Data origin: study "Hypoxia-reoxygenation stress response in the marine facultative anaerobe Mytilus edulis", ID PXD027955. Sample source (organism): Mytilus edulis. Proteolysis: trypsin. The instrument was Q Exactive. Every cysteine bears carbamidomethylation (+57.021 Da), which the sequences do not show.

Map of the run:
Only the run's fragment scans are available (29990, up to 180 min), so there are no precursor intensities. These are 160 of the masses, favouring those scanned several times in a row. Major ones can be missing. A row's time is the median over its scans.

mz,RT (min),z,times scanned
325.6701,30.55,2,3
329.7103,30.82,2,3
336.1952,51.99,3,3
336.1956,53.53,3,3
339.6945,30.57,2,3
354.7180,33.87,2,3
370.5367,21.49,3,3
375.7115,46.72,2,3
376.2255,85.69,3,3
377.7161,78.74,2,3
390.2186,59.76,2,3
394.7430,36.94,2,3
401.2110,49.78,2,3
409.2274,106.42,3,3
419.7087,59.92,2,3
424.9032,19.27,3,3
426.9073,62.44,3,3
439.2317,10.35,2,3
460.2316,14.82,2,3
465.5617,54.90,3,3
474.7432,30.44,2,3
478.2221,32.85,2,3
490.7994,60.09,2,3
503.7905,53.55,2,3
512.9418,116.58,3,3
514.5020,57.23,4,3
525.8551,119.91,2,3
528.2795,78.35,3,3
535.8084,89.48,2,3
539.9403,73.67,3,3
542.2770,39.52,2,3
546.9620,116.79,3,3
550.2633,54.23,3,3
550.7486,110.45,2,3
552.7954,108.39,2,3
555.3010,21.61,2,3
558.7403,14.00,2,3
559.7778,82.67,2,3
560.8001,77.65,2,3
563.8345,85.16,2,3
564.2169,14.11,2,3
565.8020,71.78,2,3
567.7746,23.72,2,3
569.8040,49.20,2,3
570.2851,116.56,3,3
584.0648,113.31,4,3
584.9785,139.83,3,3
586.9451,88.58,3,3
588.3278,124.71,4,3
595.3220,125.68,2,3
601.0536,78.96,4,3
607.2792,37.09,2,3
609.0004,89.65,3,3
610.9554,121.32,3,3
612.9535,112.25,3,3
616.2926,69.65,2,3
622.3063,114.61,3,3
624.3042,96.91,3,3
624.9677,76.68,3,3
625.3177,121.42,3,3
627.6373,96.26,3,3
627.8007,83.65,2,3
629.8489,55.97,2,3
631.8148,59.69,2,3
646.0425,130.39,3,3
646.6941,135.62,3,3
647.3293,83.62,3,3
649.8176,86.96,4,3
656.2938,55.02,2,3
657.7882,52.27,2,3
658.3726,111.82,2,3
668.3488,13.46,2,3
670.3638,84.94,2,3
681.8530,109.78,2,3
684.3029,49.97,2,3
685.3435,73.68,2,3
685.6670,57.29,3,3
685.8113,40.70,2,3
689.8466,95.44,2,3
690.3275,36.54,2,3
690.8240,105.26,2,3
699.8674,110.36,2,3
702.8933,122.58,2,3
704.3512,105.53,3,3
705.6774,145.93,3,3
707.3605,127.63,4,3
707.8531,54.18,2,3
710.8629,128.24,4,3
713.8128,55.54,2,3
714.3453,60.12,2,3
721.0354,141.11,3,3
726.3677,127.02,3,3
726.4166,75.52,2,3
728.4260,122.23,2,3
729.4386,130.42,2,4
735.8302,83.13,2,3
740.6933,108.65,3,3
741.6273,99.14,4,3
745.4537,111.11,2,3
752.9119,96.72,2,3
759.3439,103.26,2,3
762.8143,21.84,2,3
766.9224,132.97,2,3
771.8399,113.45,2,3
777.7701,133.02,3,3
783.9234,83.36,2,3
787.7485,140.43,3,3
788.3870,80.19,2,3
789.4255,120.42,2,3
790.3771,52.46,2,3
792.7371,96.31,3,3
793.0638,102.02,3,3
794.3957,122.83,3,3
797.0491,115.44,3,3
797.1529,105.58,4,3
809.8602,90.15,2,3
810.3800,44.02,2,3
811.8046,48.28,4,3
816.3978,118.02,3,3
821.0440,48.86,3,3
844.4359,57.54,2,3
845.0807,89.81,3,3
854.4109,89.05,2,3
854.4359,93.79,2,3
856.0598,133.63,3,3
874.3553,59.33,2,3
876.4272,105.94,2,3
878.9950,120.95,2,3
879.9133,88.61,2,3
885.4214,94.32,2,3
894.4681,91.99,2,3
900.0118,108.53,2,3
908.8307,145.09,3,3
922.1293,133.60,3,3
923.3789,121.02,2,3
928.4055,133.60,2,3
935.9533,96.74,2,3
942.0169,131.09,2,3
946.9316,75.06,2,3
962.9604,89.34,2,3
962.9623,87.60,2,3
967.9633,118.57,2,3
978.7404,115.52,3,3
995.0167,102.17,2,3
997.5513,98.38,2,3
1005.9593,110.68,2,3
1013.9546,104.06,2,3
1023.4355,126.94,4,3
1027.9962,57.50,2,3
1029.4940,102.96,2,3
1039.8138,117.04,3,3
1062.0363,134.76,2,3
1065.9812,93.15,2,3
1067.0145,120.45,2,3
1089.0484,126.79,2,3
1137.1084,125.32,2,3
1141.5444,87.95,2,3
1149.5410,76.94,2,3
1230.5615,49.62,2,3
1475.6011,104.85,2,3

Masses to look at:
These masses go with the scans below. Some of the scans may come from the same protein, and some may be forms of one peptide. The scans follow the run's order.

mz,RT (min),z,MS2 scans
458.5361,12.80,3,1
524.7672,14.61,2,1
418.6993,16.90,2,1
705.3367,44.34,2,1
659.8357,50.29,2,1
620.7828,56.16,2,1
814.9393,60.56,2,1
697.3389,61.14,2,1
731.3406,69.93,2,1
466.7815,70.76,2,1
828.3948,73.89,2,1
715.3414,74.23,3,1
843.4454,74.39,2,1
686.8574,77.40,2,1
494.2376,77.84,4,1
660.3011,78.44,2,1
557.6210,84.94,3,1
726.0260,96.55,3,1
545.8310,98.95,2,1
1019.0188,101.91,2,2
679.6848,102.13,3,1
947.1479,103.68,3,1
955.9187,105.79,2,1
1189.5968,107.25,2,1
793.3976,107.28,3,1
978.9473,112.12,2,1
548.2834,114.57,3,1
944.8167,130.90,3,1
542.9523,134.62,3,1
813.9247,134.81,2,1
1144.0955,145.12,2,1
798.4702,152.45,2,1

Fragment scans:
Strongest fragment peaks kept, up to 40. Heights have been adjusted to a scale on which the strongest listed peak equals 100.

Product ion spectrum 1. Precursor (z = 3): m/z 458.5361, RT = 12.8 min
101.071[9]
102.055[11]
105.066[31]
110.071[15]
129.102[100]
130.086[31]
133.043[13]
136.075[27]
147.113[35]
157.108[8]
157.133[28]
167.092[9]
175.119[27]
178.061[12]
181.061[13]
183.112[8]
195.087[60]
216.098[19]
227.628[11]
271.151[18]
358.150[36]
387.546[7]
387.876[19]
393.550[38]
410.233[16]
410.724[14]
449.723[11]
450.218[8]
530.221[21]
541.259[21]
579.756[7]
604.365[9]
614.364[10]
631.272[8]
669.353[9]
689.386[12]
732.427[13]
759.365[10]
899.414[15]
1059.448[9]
Peptide: SQVCDDKGSSYK, 0.90
Interpreted peaks: y(1)-H2O 129.102, y(1) 147.113, y(1)-NH3 130.086, Imm-Y 136.075, y(5) 541.259, y(9)++ 530.221, b(2) 216.098, y(8) 899.414, Imm-C(cam) 133.043, y(9) 1059.448, y(6) 669.353, Imm-Q 101.071, y(8)++ 450.218, y(10)++ 579.756

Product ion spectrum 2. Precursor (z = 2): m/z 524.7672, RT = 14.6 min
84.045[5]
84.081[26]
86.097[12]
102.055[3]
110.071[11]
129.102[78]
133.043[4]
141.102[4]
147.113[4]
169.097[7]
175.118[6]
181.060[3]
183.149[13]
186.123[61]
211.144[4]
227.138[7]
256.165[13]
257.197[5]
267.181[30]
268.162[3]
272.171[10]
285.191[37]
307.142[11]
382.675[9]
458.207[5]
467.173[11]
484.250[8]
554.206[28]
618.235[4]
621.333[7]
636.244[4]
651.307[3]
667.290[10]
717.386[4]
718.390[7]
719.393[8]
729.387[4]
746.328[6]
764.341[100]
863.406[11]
Peptide: GKVPLSCCK, 0.99
Interpreted peaks: y(6) 764.341, y(1)-H2O 129.102, b(2) 186.123, b(3) 285.191, b(3)-H2O 267.181, y(4) 554.206, Imm-K-NH3 84.081, internal-PL-CO 183.149, Imm-L/I 86.097, y(3) 467.173, y(7) 863.406, y(2) 307.142, y(5) 667.290, y(6)++ 382.675, b(2)-NH3 169.097, y(6)-H2O 746.328, internal-PLSC 458.207, a(3) 257.197, y(1) 147.113, internal-PLSCC 618.235, internal-PL 211.144, Imm-C(cam) 133.043, b(3)-NH3 268.162

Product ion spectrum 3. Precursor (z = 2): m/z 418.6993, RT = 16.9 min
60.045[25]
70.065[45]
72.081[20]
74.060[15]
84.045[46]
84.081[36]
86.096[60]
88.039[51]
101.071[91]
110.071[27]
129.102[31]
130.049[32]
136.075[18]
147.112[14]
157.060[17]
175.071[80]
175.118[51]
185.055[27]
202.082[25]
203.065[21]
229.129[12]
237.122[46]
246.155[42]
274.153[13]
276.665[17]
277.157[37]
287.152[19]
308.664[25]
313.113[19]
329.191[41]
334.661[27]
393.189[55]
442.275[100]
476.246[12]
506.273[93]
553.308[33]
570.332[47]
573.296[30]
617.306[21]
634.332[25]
Peptide: DSQLM(ox)AR, 0.99
Interpreted peaks: y(4)-CH4SO 442.275, y(4) 506.273, Imm-Q 101.071, a(2) 175.071, Imm-L/I 86.096, y(3) 393.189, a(1) 88.039, y(1) 175.118, y(5)-CH4SO 570.332, Imm-Q-NH3 84.045, y(2) 246.155, y(3)-CH4SO 329.191, b(2)-H2O 185.055, Imm-S 60.045, y(5) 634.332, y(5)-NH3 617.306, b(2) 203.065, b(3)-H2O 313.113, y(2)-NH3 229.129

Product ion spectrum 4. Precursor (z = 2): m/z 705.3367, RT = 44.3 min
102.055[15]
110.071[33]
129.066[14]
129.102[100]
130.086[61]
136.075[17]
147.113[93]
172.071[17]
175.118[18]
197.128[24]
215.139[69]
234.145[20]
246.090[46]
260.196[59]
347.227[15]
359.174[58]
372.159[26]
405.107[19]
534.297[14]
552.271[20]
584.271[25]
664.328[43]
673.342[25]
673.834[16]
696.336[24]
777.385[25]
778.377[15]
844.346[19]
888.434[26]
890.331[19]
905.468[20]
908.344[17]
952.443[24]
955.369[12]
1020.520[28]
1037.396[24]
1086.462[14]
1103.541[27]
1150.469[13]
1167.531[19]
Peptide: EIM(ox)DKCDEIIK, 0.99
Interpreted peaks: y(1)-H2O 129.102, y(1) 147.113, a(2) 215.139, y(1)-NH3 130.086, y(2) 260.196, y(8) 1020.520, y(9)-CH4SO 1103.541, b(3)-H2O 372.159, y(7)-NH3 888.434, y(9)++ 584.271, y(6) 777.385, b(8) 1037.396, precursor-H2O++ 696.336, y(7) 905.468, y(9)-CH4SO++ 552.271, b(7)-CH4SO 844.346, internal-CDE 405.107, b(7)-H2O 890.331, y(9) 1167.531, b(7) 908.344, a(1) 102.055, b(9) 1150.469

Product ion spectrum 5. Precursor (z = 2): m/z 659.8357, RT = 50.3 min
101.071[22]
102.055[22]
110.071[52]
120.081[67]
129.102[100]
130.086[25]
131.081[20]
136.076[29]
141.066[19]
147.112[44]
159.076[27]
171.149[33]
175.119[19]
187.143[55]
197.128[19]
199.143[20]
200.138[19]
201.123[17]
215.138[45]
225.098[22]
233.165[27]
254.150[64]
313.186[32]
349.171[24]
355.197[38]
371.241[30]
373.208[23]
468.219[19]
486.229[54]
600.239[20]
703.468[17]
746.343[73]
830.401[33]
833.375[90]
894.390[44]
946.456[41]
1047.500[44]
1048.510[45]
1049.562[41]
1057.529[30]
Peptide: GTLTLSPYHSDK, 0.99
Interpreted peaks: y(1)-H2O 129.102, y(7) 833.375, y(6) 746.343, b(3)-H2O 254.150, internal-TL-CO 187.143, y(4) 486.229, Imm-H 110.071, y(9) isotope 1048.510, internal-TL 215.138, y(1) 147.112, y(9) 1047.500, y(8) 946.456, b(4)-H2O 355.197, b(10) 1057.529, Imm-Y 136.076, b(2) 159.076, y(1)-NH3 130.086, y(3) 349.171, b(4) 373.208, internal-HS 225.098, a(2) 131.081, internal-PYHSD 600.239, y(4)-H2O 468.219, internal-TL-H2O 197.128, b(2)-H2O 141.066, internal-LS 201.123

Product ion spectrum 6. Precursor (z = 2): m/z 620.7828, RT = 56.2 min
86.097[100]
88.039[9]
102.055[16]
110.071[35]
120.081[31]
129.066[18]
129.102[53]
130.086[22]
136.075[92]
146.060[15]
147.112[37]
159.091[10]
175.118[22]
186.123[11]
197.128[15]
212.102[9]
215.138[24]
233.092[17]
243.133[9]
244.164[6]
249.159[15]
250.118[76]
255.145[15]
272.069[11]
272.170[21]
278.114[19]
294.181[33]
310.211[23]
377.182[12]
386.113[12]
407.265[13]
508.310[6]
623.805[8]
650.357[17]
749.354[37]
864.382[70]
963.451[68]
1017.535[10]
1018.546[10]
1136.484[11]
Peptide: NYVDENAYPR, 0.99
Interpreted peaks: Imm-Y 136.075, a(2) 250.118, y(7) 864.382, y(8) 963.451, y(6) 749.354, y(1) 175.118, y(2) 272.170, b(2) 278.114, Imm-E 102.055, y(2)-NH3 255.145, b(3) 377.182, Imm-D 88.039

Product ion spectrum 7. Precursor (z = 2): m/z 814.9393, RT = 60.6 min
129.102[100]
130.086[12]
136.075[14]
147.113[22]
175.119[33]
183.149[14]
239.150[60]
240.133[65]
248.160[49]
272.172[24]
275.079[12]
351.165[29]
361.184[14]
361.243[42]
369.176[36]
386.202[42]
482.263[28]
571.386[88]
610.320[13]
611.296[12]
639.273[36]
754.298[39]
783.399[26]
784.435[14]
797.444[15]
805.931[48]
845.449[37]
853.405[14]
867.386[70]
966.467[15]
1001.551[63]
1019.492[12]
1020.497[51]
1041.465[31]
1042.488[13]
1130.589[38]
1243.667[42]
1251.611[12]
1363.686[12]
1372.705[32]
Peptide: QKELEGVCNPIITK, 0.99
Interpreted peaks: y(1)-H2O 129.102, y(5) 571.386, b(2)-NH3 240.133, y(9) 1001.551, b(2)-H2O 239.150, y(2) 248.160, precursor-H2O++ 805.931, y(11) 1243.667, b(3) 386.202, y(3) 361.243, y(10) 1130.589, y(7) 845.449, b(3)-NH3 369.176, y(12) 1372.705, b(9)-NH3 1041.465, b(4)-NH3 482.263, y(1) 147.113, b(7) 784.435, b(5)-H2O 610.320, b(11)-NH3 1251.611, b(5)-NH3 611.296, y(1)-NH3 130.086, internal-CN 275.079, b(12)-H2O 1363.686

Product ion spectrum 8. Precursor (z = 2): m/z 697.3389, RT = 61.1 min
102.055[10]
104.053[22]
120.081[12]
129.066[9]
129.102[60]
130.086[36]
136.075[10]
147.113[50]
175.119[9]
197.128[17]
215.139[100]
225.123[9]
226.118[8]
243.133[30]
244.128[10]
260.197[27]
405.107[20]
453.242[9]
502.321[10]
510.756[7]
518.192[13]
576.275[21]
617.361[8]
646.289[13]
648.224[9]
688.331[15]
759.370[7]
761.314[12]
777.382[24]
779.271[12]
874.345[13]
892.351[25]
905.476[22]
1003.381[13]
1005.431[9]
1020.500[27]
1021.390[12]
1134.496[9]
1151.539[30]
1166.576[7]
Compared with scan 4, the neutral mass is about 16.00 Da lighter. Recurring here: scan 4's y(1), y(2), y(6), y(7) and y(8). Shifted by that mass, divided by the ion's charge: that scan's b(7) to 892.351, b(8) to 1021.390, y(9) to 1151.539, y(9)++ to 576.275.
Peptide: EIMDKCDEIIK, 0.99
Interpreted peaks: a(2) 215.139, y(1)-H2O 129.102, y(1) 147.113, y(1)-NH3 130.086, b(2) 243.133, y(9) 1151.539, y(2) 260.197, y(8) 1020.500, b(7) 892.351, y(6) 777.382, y(7) 905.476, Imm-M 104.053, y(9)++ 576.275, internal-CDE 405.107, precursor-H2O++ 688.331, internal-CDEI 518.192, b(8)-H2O 1003.381, b(7)-H2O 874.345, b(8) 1021.390, a(1) 102.055, internal-DK 244.128, y(4) 502.321, y(7)++ 453.242, b(2)-H2O 225.123, y(8)++ 510.756, y(6)-H2O 759.370

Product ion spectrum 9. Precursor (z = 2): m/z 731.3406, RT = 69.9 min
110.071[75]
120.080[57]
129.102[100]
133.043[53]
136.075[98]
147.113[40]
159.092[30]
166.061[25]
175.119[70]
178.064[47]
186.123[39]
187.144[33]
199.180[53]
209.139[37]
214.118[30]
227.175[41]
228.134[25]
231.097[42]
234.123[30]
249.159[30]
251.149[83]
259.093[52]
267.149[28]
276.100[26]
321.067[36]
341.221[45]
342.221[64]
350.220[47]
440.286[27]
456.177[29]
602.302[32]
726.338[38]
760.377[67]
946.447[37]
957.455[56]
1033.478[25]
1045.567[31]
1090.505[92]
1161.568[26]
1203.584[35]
Peptide: EEIGSWGHEYVR, 0.99
Interpreted peaks: Imm-Y 136.075, y(9) 1090.505, Imm-H 110.071, y(1) 175.119, y(6) 760.377, b(2) 259.093, a(2) 231.097, y(7) 946.447, y(10) 1203.584, y(10)++ 602.302, Imm-W 159.092, y(8) 1033.478

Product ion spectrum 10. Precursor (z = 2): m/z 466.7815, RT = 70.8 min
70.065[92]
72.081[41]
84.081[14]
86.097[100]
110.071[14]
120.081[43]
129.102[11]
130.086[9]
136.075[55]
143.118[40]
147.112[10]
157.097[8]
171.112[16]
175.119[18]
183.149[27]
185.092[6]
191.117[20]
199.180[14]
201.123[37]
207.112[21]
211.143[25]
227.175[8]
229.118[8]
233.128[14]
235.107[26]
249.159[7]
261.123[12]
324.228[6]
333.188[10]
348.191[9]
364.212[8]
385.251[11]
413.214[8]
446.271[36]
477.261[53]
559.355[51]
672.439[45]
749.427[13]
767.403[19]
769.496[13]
Peptide: YPLIIASR, 0.99
Interpreted peaks: Imm-L/I 86.097, Imm-P 70.065, Imm-Y 136.075, y(5) 559.355, y(6) 672.439, y(4) 446.271, internal-PL-CO 183.149, internal-PL 211.143, y(1) 175.119, internal-LI-CO 199.180, a(2) 233.128, y(7) 769.496, b(2) 261.123, y(7)++ 385.251, y(3) 333.188, internal-LI 227.175, internal-PLI 324.228

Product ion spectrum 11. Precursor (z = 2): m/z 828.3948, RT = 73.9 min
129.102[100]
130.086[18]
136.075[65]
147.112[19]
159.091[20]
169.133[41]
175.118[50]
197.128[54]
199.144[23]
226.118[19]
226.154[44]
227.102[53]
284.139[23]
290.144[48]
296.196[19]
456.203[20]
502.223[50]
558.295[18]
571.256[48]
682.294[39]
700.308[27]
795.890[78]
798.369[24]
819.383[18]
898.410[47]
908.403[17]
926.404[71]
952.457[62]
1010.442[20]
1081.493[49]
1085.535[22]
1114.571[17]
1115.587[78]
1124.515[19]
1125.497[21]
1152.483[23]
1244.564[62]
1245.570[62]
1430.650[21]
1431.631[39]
Peptide: KPWYEGPNICTYK, 0.99
Interpreted peaks: y(1)-H2O 129.102, Imm-Y 136.075, y(8) 952.457, b(10) 1245.570, y(10) 1244.564, y(9) 1081.493, y(4) 571.256, b(2) 226.154, y(6) 798.369, b(9) 1085.535, y(11) 1430.650, Imm-W 159.091, y(1) 147.112, y(1)-NH3 130.086, precursor-H2O++ 819.383

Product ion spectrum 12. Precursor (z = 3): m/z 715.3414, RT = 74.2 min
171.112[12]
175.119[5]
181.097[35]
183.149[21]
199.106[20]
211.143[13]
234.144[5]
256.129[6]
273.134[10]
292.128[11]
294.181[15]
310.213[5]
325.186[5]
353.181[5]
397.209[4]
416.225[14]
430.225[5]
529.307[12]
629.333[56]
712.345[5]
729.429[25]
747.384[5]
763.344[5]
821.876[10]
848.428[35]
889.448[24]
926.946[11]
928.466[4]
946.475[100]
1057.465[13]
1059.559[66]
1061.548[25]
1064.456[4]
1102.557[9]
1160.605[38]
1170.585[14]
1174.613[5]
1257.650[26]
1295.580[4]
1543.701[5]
Peptide: YQPIVFTTHGNSECIYSK, 0.90
Interpreted peaks: y(3)++ 199.106, y(9) 1057.465, y(16)++ 926.946, b(2) 292.128, y(14)++ 821.876, y(13) 1543.701, y(2) 234.144, y(13)-H2O++ 763.344, y(11) 1295.580, y(3) 397.209

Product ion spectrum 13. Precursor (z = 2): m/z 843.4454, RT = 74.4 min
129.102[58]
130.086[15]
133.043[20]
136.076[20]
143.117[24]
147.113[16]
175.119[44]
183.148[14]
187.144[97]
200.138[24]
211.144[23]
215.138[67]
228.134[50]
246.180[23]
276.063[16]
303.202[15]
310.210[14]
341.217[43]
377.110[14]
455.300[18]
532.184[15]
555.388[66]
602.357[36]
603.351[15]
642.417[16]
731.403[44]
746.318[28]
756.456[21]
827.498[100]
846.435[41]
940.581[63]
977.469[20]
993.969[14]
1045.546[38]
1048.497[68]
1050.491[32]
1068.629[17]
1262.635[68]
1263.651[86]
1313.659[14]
Peptide: ITCDQQLANSPLVVK, 0.99
Interpreted peaks: y(8) 827.498, a(2) 187.144, b(2) 215.138, y(5) 555.388, y(9) 940.581, y(1)-H2O 129.102, b(6) 746.318, y(2) 246.180, y(7) 756.456, Imm-C(cam) 133.043, y(10) 1068.629, y(1) 147.113, y(6) 642.417, y(1)-NH3 130.086, internal-CDQQ 532.184, internal-TCD 377.110, internal-PLV 310.210

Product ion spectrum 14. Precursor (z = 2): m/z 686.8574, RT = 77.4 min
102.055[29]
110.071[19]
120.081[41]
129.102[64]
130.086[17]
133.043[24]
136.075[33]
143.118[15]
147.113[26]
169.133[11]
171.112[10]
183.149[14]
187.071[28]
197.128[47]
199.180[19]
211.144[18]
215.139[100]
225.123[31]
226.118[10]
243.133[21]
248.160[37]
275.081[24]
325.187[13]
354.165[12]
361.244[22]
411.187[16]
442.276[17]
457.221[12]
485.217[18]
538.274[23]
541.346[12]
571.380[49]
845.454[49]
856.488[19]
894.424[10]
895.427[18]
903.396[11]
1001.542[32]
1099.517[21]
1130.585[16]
Compared with scan 7, the neutral mass is about 256.16 Da lighter. Shared peaks include scan 7's y(1), y(2), y(3), y(5), y(7), y(9) and y(10).
Peptide: ELEGVCNPIITK, 0.90
Interpreted peaks: a(2) 215.139, y(1)-H2O 129.102, y(5) 571.380, y(7) 845.454, y(2) 248.160, y(9) 1001.542, b(2)-H2O 225.123, a(1) 102.055, internal-EG 187.071, y(1) 147.113, internal-CN 275.081, Imm-C(cam) 133.043, y(3) 361.244, b(2) 243.133, internal-PI 211.144, internal-CNPI 485.217, y(1)-NH3 130.086, y(10) 1130.585, b(4)-H2O 411.187, internal-PI-CO 183.149, internal-NPI 325.187, b(3)-H2O 354.165

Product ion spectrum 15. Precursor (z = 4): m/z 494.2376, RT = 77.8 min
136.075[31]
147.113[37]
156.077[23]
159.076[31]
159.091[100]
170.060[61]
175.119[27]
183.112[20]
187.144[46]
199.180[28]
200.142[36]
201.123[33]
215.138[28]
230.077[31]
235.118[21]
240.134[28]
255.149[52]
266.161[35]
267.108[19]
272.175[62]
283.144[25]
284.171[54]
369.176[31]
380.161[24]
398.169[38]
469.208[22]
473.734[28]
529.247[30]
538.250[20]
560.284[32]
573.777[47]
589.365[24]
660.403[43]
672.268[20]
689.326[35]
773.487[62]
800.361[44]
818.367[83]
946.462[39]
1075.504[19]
Peptide: WLDANN(deam)LAEKEEFEHK, 0.50 or WLDAN(deam)NLAEKEEFEHK, 0.40 or WLDANNLAEKEEFEHK isolated at M+1, 0.05
Interpreted peaks for the first candidate: Imm-W 159.091, y(6) 818.367, a(2) 272.175, y(2) 284.171, y(9)++ 573.777, y(6)-H2O 800.361, y(7) 946.462, y(1) 147.113, y(5) 689.326, y(2)-H2O 266.161, y(4) 560.284, internal-NN(deam) 230.077, y(8)-H2O++ 529.247, y(7)++ 473.734, internal-EH 267.108, y(8) 1075.504

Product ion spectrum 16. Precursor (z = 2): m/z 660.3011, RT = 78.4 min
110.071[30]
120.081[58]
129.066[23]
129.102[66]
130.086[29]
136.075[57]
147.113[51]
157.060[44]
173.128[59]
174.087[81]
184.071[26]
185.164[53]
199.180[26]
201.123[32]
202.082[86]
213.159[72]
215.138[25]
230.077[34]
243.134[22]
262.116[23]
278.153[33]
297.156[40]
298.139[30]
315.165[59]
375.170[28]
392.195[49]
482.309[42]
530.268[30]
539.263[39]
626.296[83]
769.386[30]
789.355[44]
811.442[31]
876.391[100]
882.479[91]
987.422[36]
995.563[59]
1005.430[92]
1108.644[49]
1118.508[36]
Peptide: NSLESYSFNMK, 0.99
Interpreted peaks: y(7) 876.391, y(8) 1005.430, b(2) 202.082, y(5) 626.296, a(2) 174.087, y(1)-H2O 129.102, b(3) 315.165, internal-SL-CO 173.128, Imm-F 120.081, Imm-Y 136.075, y(1) 147.113, y(3) 392.195, y(6) 789.355, b(3)-H2O 297.156, y(4) 539.263, y(9) 1118.508, y(8)-H2O 987.422, y(2) 278.153, internal-SL 201.123, b(3)-NH3 298.139, y(1)-NH3 130.086, y(3)-NH3 375.170, b(2)-H2O 184.071, internal-LE-CO 215.138, internal-FN 262.116, internal-LE 243.134

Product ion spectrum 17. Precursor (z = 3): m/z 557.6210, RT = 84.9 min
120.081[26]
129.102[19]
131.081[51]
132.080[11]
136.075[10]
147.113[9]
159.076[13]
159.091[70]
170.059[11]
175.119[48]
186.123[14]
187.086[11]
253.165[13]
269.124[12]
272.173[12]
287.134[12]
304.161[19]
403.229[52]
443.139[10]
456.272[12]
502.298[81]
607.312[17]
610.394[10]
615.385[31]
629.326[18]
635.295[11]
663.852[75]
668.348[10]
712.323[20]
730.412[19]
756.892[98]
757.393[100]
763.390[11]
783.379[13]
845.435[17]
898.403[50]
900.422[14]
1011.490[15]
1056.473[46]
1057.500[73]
Peptide: SAWLRPDDDIVVER, 0.99
Interpreted peaks: y(12)++ isotope 757.393, y(12)++ 756.892, y(4) 502.298, y(11)++ 663.852, Imm-W 159.091, y(3) 403.229, a(2) 131.081, y(1) 175.119, b(9) 1056.473, y(5) 615.385, y(6) 730.412, y(2) 304.161, y(7) 845.435, y(10)++ 607.312, b(2) 159.076, y(2)-NH3 287.134, internal-WLR 456.272, internal-PDDD 443.139

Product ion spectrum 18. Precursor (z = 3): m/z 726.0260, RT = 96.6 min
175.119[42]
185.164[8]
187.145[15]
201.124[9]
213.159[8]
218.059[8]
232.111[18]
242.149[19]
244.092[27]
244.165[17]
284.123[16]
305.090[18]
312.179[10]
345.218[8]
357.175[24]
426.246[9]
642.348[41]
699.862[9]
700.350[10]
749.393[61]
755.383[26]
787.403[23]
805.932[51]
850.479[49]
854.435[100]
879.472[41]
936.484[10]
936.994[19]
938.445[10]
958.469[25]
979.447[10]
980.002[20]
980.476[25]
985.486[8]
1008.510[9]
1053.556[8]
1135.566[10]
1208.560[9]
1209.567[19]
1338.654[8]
Peptide: CGSNFIVDNYRPPVPLGDR, 0.99
Interpreted peaks: y(13)++ 749.393, y(14)++ 805.932, y(8) 850.479, y(1) 175.119, y(15)++ 879.472, y(11)++ 642.348, y(17)++ 980.002, y(16)++ isotope 936.994, b(3) 305.090, y(16)++ 936.484, y(18)++ 1008.510, y(12)++ 699.862, internal-IV-CO 185.164, b(2) 218.059, internal-IV 213.159

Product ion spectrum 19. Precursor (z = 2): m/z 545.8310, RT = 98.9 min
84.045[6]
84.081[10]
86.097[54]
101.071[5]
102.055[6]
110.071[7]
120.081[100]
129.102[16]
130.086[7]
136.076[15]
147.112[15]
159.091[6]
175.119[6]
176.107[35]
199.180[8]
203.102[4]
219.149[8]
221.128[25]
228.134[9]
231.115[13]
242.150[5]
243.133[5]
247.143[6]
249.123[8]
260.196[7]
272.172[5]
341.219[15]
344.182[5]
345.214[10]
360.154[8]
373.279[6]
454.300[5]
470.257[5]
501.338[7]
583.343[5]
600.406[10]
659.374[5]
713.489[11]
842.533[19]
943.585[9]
Peptide: FTELVQLIK, 0.99
Interpreted peaks: Imm-F 120.081, Imm-L/I 86.097, a(2) 221.128, y(7) 842.533, y(1)-H2O 129.102, internal-LVQ 341.219, y(1) 147.112, b(2)-H2O 231.115, y(6) 713.489, y(5) 600.406, Imm-K-NH3 84.081, internal-VQ 228.134, y(8) 943.585, b(2) 249.123, b(3)-H2O 360.154, y(2) 260.196, y(4) 501.338, y(1)-NH3 130.086, Imm-E 102.055, Imm-E-H2O 84.045, y(3) 373.279, internal-EL 243.133, Imm-Q 101.071, internal-ELVQ 470.257, internal-QL 242.150, internal-TEL 344.182, internal-LVQL 454.300

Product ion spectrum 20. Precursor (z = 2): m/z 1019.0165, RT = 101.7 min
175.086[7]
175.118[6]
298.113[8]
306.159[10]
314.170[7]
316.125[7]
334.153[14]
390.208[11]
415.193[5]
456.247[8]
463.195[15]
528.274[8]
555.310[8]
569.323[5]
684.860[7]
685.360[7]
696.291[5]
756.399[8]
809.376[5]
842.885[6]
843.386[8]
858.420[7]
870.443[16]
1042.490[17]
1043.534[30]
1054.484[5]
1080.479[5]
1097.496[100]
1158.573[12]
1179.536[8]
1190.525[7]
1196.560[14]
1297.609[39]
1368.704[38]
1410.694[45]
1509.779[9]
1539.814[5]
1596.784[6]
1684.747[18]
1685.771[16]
Peptide: LVNNSVITVPAYFNDSQR, 0.90
Interpreted peaks: y(9) 1097.496, y(12) 1410.694, y(11) 1297.609, y(10) 1196.560, y(3) 390.208, b(5) 528.274, y(10)-NH3 1179.536, internal-NNS-H2O 298.113, internal-NNS 316.125, y(14) 1596.784, y(1) 175.118, internal-VNNS 415.193, y(9)-NH3 1080.479
Further peaks fit a co-eluting peptide: VVDALGIPIDGKGPLGTEER (2+), giving b(3) 314.170, b(6) 555.310, y(11) 1158.573, y(13) 1368.704

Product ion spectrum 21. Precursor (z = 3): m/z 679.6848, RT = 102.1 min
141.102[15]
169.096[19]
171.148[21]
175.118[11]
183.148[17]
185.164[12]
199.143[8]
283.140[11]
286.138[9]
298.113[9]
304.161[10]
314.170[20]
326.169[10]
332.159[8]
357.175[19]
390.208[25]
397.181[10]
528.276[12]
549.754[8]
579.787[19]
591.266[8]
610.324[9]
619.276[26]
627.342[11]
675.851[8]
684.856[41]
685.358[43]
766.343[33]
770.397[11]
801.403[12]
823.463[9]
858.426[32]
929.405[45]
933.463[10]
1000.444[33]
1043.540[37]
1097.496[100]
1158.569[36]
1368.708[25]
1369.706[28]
Same neutral mass as scan 20, at another charge and at about the same time. Shared peaks include scan 20's b(5), y(1), y(3) and y(9).
Peptide: LVNNSVITVPAYFNDSQR, 0.99
Interpreted peaks: y(9) 1097.496, y(7) 929.405, y(8) 1000.444, y(6) 766.343, y(5) 619.276, y(3) 390.208, a(2) 185.164, b(5) 528.276, y(1) 175.118, b(6) 627.342, b(8)-H2O 823.463, internal-PAY 332.159
Further peaks fit a co-eluting peptide: VVDALGIPIDGKGPLGTEER (3+), giving b(2) 199.143, y(2) 304.161, b(3) 314.170, y(5) 591.266, y(7) 801.403, y(8) 858.426, y(10) 1043.540, y(11) 1158.569, y(13) 1368.708

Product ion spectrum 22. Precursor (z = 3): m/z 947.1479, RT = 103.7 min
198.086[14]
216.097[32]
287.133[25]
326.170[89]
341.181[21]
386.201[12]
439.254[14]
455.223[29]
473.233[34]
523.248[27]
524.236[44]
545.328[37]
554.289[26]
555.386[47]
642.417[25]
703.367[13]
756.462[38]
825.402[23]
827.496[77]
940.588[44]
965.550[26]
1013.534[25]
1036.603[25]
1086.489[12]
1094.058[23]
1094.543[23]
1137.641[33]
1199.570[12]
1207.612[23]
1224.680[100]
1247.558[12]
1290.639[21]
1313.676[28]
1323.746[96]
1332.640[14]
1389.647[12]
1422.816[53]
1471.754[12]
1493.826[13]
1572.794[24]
Relative to scan 13, this peptide measures about 1153.55 Da heavier. Shared peaks include scan 13's y(5), y(6), y(7), y(8) and y(9).
Peptide: QSPIDICPDKITCDQQLANSPLVVK, 0.90
Interpreted peaks: internal-PID 326.170, y(8) 827.496, y(5) 555.386, y(9) 940.588, b(5)-NH3 524.236, y(7) 756.462, b(2) 216.097, b(5)-H2O 523.248, y(6) 642.417, y(18)++ 1013.534, y(14) 1572.794, y(21)++ 1207.612, internal-PDK 341.181, b(2)-H2O 198.086, internal-PIDI 439.254, internal-LANS 386.201, y(13) 1471.754

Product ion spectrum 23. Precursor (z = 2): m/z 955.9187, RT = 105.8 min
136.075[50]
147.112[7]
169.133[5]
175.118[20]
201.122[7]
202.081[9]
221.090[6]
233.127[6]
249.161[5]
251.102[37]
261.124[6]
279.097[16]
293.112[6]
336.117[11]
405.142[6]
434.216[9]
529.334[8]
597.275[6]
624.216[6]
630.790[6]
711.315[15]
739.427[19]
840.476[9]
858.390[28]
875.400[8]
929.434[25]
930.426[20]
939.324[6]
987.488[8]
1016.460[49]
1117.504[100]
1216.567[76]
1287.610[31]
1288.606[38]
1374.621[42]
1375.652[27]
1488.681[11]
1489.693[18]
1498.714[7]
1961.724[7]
Peptide: DYGSNSAVTSAFNYMQR, 0.99
Interpreted peaks: y(9) 1117.504, y(10) 1216.567, Imm-Y 136.075, y(8) 1016.460, y(12) 1374.621, y(11) isotope 1288.606, a(2) 251.102, y(11) 1287.610, y(6) 858.390, y(7) 929.434, y(1) 175.118, y(13) isotope 1489.693, b(2) 279.097, y(5) 711.315, y(13) 1488.681, b(3) 336.117, y(3) 434.216, internal-SN 202.081, internal-VT 201.122, internal-YG 221.090, y(4) 597.275, b(4)-H2O 405.142, b(6) 624.216

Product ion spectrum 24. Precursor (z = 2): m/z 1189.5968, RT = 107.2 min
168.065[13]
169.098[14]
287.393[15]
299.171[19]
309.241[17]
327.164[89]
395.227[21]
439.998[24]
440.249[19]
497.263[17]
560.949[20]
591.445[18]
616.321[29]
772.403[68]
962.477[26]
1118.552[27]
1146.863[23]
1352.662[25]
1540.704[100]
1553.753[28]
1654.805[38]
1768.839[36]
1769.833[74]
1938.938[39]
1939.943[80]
Peptide: TGPAIGIDLGTTYSCVGVFQHGK, 0.90
Interpreted peaks: y(14) 1540.704, b(4) 327.164, y(18) isotope 1939.943, y(16) isotope 1769.833, y(7) 772.403, y(18) 1938.938, y(16) 1768.839, y(5) 616.321, y(10) 1118.552, a(4) 299.171, b(5) 440.249, b(6) 497.263, internal-PA 169.098

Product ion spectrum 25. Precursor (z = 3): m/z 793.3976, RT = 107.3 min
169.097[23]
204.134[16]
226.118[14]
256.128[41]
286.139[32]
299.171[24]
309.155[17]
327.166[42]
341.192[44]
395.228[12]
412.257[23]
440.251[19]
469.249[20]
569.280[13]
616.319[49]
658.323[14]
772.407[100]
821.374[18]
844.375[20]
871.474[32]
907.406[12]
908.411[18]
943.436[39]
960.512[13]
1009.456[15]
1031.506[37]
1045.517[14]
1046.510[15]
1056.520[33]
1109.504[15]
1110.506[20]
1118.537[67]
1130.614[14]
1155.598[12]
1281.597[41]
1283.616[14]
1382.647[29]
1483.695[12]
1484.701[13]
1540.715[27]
The same neutral mass as scan 24, at another charge and at about the same time. The peaks in common include scan 24's b(4), b(5), y(5), y(7), y(10) and y(14).
Peptide: TGPAIGIDLGTTYSCVGVFQHGK, 0.99
Interpreted peaks: y(7) 772.407, y(10) 1118.537, y(5) 616.319, y(3) 341.192, b(4) 327.166, y(11) 1281.597, b(3) 256.128, y(9) 1031.506, y(8) 871.474, internal-GID 286.139, y(12) 1382.647, y(14) 1540.715, a(4) 299.171, internal-PA 169.097, a(5) 412.257, y(4) 469.249, b(5) 440.251, b(4)-H2O 309.155, y(2) 204.134, internal-GPA 226.118, y(13) isotope 1484.701, y(13) 1483.695

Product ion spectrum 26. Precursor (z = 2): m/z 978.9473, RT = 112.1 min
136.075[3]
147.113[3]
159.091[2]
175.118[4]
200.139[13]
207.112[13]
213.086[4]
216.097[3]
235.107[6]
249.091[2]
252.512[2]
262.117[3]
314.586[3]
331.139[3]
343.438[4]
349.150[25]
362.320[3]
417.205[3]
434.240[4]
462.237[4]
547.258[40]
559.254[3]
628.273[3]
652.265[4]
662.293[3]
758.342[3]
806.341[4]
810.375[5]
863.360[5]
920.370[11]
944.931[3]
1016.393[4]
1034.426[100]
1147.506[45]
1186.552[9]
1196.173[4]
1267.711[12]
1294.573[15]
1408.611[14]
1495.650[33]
Peptide: SFNISNFIGGGGGSDGGSGGGR, 0.99
Interpreted peaks: y(14) 1034.426, y(15) 1147.506, y(7) 547.258, y(18) 1495.650, b(3) 349.150, y(16) 1294.573, y(17) 1408.611, a(2) 207.112, y(12) 920.370, b(2) 235.107, y(11) 863.360, b(7) 810.375, a(4) 434.240, y(1) 175.118, y(10) 806.341, b(4) 462.237, b(3)-H2O 331.139, internal-FN 262.117

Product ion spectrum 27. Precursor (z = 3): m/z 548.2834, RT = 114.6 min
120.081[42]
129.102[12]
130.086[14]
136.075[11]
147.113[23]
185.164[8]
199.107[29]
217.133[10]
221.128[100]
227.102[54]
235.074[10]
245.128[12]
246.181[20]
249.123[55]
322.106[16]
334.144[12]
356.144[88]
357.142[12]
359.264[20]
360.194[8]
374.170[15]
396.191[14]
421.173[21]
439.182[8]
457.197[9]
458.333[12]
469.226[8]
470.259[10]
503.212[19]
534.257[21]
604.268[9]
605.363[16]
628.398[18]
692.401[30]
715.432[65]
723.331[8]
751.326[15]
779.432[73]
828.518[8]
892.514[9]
Peptide: TFFPEEISSM(ox)VLVK, 0.99
Interpreted peaks: a(2) 221.128, internal-PEE 356.144, y(7) 779.432, y(7)-CH4SO 715.432, b(2) 249.123, internal-PE 227.102, Imm-F 120.081, y(6) 692.401, internal-PE-CO 199.107, y(1) 147.113, internal-SSM(ox)V 421.173, y(2) 246.181, y(3) 359.264, internal-FPEE 503.212, y(6)-CH4SO 628.398, y(5) 605.363, internal-SSM(ox) 322.106, internal-FPE 374.170, b(6) 751.326, y(1)-NH3 130.086, b(3) 396.191, internal-SM(ox)V 334.144, y(4) 458.333, y(1)-H2O 129.102, internal-FP 245.128, internal-FP-CO 217.133, internal-SM(ox) 235.074, y(8) 892.514, internal-PEEI 469.226, a(6) 723.331, y(8)-CH4SO 828.518, internal-M(ox)VL 360.194

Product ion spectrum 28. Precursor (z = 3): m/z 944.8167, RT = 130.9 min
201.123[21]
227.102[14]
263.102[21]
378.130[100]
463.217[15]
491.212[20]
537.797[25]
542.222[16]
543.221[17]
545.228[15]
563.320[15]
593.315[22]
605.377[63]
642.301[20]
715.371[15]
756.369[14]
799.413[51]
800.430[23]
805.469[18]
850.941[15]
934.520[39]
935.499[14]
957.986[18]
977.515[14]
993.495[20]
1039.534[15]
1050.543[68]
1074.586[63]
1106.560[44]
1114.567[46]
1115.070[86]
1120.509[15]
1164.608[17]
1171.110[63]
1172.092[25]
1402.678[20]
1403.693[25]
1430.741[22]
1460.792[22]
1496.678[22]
Peptide: unidentified

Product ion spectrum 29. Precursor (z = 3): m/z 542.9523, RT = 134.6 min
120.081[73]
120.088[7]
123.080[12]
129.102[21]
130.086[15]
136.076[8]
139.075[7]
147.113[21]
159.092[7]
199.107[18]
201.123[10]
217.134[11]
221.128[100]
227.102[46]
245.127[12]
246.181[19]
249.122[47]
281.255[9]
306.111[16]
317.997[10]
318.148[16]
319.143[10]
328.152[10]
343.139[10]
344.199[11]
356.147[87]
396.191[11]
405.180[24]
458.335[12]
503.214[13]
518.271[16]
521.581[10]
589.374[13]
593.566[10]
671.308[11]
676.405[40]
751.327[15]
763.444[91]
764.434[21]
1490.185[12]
Against scan 27, the neutral mass is about 15.99 Da lighter. Recurring here: scan 27's b(2), b(3), b(6), y(1), y(2) and y(4). Moved by the same mass: scan 27's y(5) to 589.374, y(6) to 676.405, y(7) to 763.444.
Peptide: TFFPEEISSMVLVK, 0.99
Interpreted peaks: a(2) 221.128, y(7) 763.444, internal-PEE 356.147, Imm-F 120.081, b(2) 249.122, internal-PE 227.102, y(6) 676.405, internal-SSMV 405.180, y(1) 147.113, y(1)-H2O 129.102, y(2) 246.181, internal-PE-CO 199.107, internal-SMV 318.148, internal-SSM 306.111, y(1)-NH3 130.086, b(6) 751.327, y(5) 589.374, internal-FPEE 503.214, y(4) 458.335, internal-FP 245.127, internal-FP-CO 217.134, b(3) 396.191, internal-MVL 344.199, internal-IS 201.123

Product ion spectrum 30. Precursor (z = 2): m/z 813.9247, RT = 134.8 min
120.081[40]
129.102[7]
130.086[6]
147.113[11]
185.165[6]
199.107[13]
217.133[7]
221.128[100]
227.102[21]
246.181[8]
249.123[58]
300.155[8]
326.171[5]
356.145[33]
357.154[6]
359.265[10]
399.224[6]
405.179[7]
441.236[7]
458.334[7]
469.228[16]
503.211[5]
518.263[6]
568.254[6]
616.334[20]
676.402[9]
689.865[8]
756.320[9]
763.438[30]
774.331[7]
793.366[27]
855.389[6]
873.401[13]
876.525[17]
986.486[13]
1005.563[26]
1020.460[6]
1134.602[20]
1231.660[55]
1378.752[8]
Same neutral mass as scan 29, at another charge and at about the same time. The peaks in common include scan 29's b(2), y(1), y(2), y(4), y(6) and y(7).
Peptide: TFFPEEISSMVLVK, 0.99
Interpreted peaks: a(2) 221.128, b(2) 249.123, y(11) 1231.660, Imm-F 120.081, internal-PEE 356.145, y(7) 763.438, y(9) 1005.563, internal-PE 227.102, y(10) 1134.602, y(11)++ 616.334, y(8) 876.525, internal-PEEI 469.228, internal-PE-CO 199.107, y(1) 147.113, y(3) 359.265, y(6) 676.402, y(2) 246.181, y(12)++ 689.865, y(4) 458.334, internal-SSMV 405.179, y(1)-H2O 129.102, b(9)-H2O 1020.460, y(1)-NH3 130.086, internal-FPEE 503.211

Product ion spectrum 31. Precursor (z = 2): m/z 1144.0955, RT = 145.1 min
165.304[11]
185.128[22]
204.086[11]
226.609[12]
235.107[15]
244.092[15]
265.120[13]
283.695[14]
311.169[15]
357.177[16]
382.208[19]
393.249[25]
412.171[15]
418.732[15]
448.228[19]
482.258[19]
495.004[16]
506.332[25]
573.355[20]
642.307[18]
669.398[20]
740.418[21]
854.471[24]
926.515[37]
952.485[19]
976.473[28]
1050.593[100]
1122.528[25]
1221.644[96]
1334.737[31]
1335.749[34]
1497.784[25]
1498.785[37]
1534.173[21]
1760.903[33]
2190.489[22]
Peptide: ALENVDFYLGNPVNAYLFVK isolated at M+1, 0.99
Interpreted peaks: y(9) 1050.593, y(11) 1221.644, y(13) isotope 1498.785, y(12) isotope 1335.749, y(12) 1334.737, y(3) 393.249, y(4) 506.332, y(13) 1497.784, b(10) 1122.528, y(7) 854.471, b(2) 185.128, y(5) 669.398, internal-LGNP 382.208, b(6) 642.307, internal-LEN 357.177, internal-AY 235.107, internal-NPV 311.169, internal-EN 244.092

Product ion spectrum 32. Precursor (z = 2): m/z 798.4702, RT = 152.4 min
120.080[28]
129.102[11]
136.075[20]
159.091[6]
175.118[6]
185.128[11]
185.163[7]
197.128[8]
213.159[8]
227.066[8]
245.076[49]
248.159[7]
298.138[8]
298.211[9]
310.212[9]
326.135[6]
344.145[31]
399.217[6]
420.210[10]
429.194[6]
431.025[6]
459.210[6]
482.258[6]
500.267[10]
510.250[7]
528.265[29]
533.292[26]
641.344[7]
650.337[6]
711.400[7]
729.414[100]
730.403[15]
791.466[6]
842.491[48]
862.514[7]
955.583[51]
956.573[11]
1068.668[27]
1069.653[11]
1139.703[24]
Peptide: EDVLAIILPVLGDTK, 0.99
Interpreted peaks: y(7) 729.414, y(9) 955.583, b(2) 245.076, y(8) 842.491, b(3) 344.145, b(5) 528.265, y(10) 1068.668, y(5) 533.292, y(11) 1139.703, y(1)-H2O 129.102, internal-LA 185.128, y(4) 420.210, a(5) 500.267, internal-LPV 310.212, internal-LAI 298.211, b(2)-H2O 227.066, internal-VL 213.159, internal-PV 197.128, internal-VL-CO 185.163, y(7)-H2O 711.400, b(5)-H2O 510.250, y(2) 248.159, b(6) 641.344, internal-PVLGD 482.258, b(3)-H2O 326.135

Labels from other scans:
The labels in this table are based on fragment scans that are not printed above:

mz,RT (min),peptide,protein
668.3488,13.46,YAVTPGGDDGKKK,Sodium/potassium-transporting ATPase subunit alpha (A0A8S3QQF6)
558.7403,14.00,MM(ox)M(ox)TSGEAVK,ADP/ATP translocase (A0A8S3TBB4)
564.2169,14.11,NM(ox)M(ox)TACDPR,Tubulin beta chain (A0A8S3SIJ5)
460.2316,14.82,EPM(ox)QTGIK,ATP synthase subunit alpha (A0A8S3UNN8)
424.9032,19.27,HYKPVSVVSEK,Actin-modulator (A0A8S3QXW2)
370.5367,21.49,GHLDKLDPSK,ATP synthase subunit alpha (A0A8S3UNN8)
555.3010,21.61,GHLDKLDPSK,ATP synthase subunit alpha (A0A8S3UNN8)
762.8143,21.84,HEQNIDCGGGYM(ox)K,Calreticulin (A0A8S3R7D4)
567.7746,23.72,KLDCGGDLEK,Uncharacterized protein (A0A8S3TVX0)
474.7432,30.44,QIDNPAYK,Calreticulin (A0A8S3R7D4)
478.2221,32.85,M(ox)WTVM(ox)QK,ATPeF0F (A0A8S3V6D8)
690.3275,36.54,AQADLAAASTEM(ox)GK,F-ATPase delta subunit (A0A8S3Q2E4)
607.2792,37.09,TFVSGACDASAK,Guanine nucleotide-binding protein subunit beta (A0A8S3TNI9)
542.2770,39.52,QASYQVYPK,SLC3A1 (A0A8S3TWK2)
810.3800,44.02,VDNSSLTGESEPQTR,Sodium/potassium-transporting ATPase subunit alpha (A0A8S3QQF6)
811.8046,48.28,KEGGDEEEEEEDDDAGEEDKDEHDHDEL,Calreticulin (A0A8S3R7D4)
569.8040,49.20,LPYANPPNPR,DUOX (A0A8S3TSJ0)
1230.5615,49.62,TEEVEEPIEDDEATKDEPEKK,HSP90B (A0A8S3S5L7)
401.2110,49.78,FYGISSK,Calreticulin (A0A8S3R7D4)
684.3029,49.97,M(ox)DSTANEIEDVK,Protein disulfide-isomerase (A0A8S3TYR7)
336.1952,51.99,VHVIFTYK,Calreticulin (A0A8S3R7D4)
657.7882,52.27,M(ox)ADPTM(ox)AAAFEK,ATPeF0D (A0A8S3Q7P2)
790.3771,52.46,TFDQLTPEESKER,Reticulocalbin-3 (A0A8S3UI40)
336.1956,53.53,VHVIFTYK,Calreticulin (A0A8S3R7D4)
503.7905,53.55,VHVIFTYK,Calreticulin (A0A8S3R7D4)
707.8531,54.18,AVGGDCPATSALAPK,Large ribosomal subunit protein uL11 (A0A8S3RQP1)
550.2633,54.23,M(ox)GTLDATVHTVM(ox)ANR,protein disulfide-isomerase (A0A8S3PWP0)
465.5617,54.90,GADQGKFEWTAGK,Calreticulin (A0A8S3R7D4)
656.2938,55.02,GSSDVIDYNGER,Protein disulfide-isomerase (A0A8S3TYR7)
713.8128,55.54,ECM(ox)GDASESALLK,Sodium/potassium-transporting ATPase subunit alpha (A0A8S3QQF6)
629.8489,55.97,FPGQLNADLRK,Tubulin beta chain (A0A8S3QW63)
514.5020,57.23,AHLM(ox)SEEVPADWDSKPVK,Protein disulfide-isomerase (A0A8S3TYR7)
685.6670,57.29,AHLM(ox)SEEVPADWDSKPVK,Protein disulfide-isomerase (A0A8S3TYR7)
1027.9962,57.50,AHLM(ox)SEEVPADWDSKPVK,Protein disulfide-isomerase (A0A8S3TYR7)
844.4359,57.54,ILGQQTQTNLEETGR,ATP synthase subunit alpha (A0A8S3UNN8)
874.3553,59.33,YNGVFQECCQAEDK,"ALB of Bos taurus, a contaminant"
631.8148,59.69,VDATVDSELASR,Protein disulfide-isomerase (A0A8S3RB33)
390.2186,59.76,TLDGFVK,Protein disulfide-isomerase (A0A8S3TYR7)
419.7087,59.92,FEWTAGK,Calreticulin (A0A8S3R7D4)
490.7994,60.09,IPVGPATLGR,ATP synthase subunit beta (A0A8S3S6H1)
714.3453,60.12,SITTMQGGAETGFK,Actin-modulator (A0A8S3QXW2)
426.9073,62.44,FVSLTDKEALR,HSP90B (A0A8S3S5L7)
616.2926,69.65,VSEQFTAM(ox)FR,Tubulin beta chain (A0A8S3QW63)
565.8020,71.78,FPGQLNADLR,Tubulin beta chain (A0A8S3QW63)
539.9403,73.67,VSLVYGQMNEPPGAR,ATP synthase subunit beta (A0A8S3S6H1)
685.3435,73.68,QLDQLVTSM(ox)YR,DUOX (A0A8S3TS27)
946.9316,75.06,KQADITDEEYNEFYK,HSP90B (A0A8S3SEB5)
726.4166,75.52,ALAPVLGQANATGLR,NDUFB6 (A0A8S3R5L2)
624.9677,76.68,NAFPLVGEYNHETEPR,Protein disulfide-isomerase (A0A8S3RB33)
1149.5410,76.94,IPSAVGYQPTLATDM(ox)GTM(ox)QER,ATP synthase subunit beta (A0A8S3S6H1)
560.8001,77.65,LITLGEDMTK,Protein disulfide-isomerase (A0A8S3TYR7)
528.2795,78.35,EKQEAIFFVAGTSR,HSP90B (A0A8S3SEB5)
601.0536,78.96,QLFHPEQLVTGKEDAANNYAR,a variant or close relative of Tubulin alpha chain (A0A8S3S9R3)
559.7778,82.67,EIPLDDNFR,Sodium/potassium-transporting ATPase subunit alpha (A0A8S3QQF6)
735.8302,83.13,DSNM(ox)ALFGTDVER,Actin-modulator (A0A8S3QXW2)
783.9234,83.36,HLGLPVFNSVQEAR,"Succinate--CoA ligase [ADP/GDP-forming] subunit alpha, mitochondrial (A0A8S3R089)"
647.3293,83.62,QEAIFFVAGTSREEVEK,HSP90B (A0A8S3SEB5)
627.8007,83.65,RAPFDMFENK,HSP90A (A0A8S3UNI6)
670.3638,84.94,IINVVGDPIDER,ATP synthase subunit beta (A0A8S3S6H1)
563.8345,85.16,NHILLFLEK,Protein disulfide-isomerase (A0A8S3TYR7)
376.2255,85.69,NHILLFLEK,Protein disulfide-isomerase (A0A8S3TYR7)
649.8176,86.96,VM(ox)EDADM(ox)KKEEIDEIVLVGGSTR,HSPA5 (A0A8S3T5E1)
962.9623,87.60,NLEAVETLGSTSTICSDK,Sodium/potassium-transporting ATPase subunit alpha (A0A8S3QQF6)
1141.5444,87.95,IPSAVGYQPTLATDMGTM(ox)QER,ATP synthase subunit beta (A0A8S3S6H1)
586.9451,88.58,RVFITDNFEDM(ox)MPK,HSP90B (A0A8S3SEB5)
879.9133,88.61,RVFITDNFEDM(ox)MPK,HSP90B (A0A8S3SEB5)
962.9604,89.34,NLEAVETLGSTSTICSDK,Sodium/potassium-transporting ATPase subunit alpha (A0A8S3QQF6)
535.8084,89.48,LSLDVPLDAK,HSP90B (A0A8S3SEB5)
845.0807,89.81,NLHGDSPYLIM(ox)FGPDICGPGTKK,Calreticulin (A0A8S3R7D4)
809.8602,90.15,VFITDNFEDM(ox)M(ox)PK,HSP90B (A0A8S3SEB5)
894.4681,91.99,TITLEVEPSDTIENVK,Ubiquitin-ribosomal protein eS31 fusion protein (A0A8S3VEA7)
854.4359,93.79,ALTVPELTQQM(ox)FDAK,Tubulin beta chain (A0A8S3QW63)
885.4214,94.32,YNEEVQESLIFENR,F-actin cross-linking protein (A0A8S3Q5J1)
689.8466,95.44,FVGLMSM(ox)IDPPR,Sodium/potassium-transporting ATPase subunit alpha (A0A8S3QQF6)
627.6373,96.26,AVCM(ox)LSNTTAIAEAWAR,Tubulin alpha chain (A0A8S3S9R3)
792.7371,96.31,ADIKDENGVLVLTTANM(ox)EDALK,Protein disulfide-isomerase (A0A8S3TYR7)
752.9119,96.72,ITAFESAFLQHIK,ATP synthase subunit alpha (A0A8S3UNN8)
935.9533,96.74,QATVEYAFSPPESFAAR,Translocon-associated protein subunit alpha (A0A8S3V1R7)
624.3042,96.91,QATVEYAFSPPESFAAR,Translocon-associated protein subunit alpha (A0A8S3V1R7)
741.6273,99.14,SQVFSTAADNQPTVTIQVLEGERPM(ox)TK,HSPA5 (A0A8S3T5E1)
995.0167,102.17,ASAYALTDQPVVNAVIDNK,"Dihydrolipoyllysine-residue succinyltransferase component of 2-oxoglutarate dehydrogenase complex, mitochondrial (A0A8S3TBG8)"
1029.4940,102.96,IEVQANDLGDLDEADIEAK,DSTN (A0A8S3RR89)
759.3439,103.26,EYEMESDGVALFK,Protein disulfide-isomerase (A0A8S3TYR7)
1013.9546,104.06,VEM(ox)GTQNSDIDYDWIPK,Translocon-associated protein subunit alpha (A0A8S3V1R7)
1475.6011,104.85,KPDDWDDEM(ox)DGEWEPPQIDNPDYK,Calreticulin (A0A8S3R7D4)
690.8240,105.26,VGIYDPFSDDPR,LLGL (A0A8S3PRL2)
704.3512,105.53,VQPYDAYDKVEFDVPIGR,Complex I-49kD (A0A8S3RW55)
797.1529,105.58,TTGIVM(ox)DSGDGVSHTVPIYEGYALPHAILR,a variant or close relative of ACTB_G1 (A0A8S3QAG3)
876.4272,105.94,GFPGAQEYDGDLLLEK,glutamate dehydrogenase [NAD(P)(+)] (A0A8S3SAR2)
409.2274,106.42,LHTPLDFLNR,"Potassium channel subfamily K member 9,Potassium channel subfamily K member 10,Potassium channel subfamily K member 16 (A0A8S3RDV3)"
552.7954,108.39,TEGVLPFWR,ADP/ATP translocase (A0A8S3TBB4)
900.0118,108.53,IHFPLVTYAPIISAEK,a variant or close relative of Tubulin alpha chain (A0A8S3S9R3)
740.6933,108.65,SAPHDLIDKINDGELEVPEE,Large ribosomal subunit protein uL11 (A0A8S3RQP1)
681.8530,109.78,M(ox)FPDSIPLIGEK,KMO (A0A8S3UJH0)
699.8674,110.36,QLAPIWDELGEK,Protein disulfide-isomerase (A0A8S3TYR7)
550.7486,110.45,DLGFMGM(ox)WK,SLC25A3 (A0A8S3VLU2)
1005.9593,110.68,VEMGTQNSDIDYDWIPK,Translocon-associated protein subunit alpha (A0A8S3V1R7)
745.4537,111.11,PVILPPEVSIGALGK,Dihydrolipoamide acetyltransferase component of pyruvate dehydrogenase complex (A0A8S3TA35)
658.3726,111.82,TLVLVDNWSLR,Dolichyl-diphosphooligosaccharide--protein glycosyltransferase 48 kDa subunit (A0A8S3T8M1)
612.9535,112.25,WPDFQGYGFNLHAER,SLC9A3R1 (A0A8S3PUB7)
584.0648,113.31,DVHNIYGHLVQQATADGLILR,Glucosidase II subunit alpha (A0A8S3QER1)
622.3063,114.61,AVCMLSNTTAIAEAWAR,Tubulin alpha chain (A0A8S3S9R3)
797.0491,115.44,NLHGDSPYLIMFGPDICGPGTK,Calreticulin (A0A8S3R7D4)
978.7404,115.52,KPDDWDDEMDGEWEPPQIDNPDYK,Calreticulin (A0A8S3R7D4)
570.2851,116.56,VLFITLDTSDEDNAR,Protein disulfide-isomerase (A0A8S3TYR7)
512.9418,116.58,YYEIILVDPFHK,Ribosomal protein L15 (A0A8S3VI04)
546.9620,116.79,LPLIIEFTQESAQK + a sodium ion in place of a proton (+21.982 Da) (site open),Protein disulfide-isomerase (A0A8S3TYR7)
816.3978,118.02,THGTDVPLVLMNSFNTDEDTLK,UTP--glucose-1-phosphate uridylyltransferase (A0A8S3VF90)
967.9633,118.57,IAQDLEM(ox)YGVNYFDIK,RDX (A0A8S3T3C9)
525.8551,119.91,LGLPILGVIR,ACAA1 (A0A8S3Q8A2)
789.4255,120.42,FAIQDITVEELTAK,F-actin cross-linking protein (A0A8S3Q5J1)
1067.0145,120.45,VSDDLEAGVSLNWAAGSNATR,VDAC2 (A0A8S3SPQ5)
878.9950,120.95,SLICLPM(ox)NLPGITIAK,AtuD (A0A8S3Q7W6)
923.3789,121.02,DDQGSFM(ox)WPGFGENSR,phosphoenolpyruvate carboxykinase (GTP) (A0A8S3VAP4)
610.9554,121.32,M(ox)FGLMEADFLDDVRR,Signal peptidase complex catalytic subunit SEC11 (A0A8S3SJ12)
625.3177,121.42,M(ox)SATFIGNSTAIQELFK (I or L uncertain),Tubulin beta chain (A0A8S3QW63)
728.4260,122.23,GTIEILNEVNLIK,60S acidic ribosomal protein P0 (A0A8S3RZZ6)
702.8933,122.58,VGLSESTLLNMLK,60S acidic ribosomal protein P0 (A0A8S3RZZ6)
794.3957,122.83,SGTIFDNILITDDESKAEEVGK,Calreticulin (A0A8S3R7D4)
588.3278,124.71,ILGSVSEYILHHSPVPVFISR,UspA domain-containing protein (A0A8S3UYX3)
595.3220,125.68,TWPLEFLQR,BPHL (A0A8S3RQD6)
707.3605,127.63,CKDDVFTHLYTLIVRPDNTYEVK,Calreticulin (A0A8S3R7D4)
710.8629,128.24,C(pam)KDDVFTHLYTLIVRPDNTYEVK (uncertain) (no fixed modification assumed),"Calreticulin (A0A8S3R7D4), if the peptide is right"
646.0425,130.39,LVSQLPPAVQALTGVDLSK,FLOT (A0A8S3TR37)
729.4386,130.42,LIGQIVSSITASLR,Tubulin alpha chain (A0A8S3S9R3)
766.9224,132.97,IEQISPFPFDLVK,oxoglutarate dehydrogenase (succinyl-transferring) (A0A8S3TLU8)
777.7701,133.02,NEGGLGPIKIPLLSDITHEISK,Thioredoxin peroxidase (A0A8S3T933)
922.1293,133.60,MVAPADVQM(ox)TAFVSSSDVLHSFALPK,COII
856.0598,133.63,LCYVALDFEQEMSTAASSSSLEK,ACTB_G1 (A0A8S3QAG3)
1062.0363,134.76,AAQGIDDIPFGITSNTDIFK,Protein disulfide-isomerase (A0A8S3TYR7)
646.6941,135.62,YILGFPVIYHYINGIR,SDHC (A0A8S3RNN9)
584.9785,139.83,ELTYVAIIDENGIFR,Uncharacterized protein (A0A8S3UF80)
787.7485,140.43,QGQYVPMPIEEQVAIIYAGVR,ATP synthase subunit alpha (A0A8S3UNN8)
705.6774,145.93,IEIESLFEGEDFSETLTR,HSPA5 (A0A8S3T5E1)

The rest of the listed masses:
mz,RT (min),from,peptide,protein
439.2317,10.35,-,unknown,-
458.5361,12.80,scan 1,SQVCDDKGSSYK,TGFBI (A0A8S3VGV7)
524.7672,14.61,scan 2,GKVPLSCCK,Tetraspanin (A0A8S3RYR7)
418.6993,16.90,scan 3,DSQLM(ox)AR,Tetraspanin (A0A8S3RYR7)
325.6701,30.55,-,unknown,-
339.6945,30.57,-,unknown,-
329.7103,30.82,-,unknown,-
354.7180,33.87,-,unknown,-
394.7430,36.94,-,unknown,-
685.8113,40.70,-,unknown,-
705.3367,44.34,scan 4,EIM(ox)DKCDEIIK,HSPA1s (A0A8S3UNB4)
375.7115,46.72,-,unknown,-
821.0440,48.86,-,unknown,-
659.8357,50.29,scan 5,GTLTLSPYHSDK,26S proteasome non-ATPase regulatory subunit 2 (A0A8S3T0I4)
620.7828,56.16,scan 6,NYVDENAYPR,26S proteasome non-ATPase regulatory subunit 2 (A0A8S3T0I4)
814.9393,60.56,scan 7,QKELEGVCNPIITK,HSPA1s (A0A8S3UNB4)
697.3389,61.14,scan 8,EIMDKCDEIIK,HSPA1s (A0A8S3UNB4)
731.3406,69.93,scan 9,EEIGSWGHEYVR,26S proteasome non-ATPase regulatory subunit 2 (A0A8S3T0I4)
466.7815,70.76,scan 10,YPLIIASR,HSPA1s (A0A8S3UNB4)
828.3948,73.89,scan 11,KPWYEGPNICTYK,TGFBI (A0A8S3VGV7)
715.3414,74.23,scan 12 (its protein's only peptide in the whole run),YQPIVFTTHGNSECIYSK,COR domain-containing protein (A0A8S3QZY8) (rests on one peptide)
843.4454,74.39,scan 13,ITCDQQLANSPLVVK,Carbonic anhydrase (A0A8S3URW3)
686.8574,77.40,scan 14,ELEGVCNPIITK,HSPA1s (A0A8S3UNB4)
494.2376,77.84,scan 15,WLDANN(deam)LAEKEEFEHK (modification uncertain),HSPA1s (A0A8S3UNB4)
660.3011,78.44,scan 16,NSLESYSFNMK,HSPA1s (A0A8S3UNB4)
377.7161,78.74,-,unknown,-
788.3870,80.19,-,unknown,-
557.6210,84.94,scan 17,SAWLRPDDDIVVER,procollagen-proline 4-dioxygenase (A0A8S3S615)
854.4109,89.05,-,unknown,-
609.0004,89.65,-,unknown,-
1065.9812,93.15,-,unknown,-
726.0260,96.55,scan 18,CGSNFIVDNYRPPVPLGDR,Carbonic anhydrase (A0A8S3URW3)
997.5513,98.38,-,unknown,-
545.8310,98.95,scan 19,FTELVQLIK,TGFBI (A0A8S3VGV7)
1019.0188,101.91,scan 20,LVNNSVITVPAYFNDSQR,HSPA1s (A0A8S3UNB4)
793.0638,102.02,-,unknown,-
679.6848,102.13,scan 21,LVNNSVITVPAYFNDSQR,HSPA1s (A0A8S3UNB4)
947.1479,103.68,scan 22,QSPIDICPDKITCDQQLANSPLVVK,Carbonic anhydrase (A0A8S3URW3)
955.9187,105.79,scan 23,DYGSNSAVTSAFNYMQR,Tetraspanin (A0A8S3RYR7)
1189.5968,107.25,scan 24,TGPAIGIDLGTTYSCVGVFQHGK,HSPA1s (A0A8S3UNB4)
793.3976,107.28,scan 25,TGPAIGIDLGTTYSCVGVFQHGK,HSPA1s (A0A8S3UNB4)
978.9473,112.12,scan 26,SFNISNFIGGGGGSDGGSGGGR,non-specific serine/threonine protein kinase (A0A8S3Q152)
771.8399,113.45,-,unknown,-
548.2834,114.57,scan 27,TFFPEEISSM(ox)VLVK,HSPA1s (A0A8S3UNB4)
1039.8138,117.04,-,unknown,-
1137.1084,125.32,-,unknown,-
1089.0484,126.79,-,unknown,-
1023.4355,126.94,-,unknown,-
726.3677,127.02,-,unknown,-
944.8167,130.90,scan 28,unknown,-
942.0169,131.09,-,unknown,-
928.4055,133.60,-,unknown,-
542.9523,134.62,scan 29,TFFPEEISSMVLVK,HSPA1s (A0A8S3UNB4)
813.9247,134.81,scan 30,TFFPEEISSMVLVK,HSPA1s (A0A8S3UNB4)
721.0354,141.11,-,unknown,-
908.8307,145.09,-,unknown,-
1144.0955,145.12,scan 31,ALENVDFYLGNPVNAYLFVK isolated at M+1,procollagen-proline 4-dioxygenase (A0A8S3S615)
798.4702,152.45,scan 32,EDVLAIILPVLGDTK,26S proteasome non-ATPase regulatory subunit 2 (A0A8S3T0I4)

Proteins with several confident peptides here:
- Scans 1, 11 and 19: 3 peptides of TGFBI (MEDL_67312, A0A8S3VGV7). These scans cover residues 102-114, 136-147 and 637-645 of its 781 residues.
- Scans 2, 3 and 23: 3 peptides of Tetraspanin (MEDL_24028, A0A8S3RYR7). These scans cover residues 121-127, 132-148 and 186-194 of its 293 residues.
- Scans 4, 7, 8, 10, 14, 15, 16, 20, 21, 24, 25, 27, 29 and 30: 9 peptides of HSPA1s (MEDL_58909, A0A8S3UNB4). These scans cover residues 40-47, 173-195, 283-296, 308-325, 710-720 and 739-779 of its 823 residues.
- Scans 5, 6, 9 and 32: 4 peptides of 26S proteasome non-ATPase regulatory subunit 2 (MEDL_37370, A0A8S3T0I4). These scans cover residues 133-144, 203-212, 479-493 and 783-794 of its 917 residues.
- Scans 13, 18 and 22: 3 peptides of Carbonic anhydrase (MEDL_57144, A0A8S3URW3). These scans cover residues 26-50 and 230-248 of its 256 residues.
- Scans 17 and 31: 2 peptides of procollagen-proline 4-dioxygenase (MEDL_30226, A0A8S3S615). These scans cover residues 70-89 and 435-448 of its 586 residues.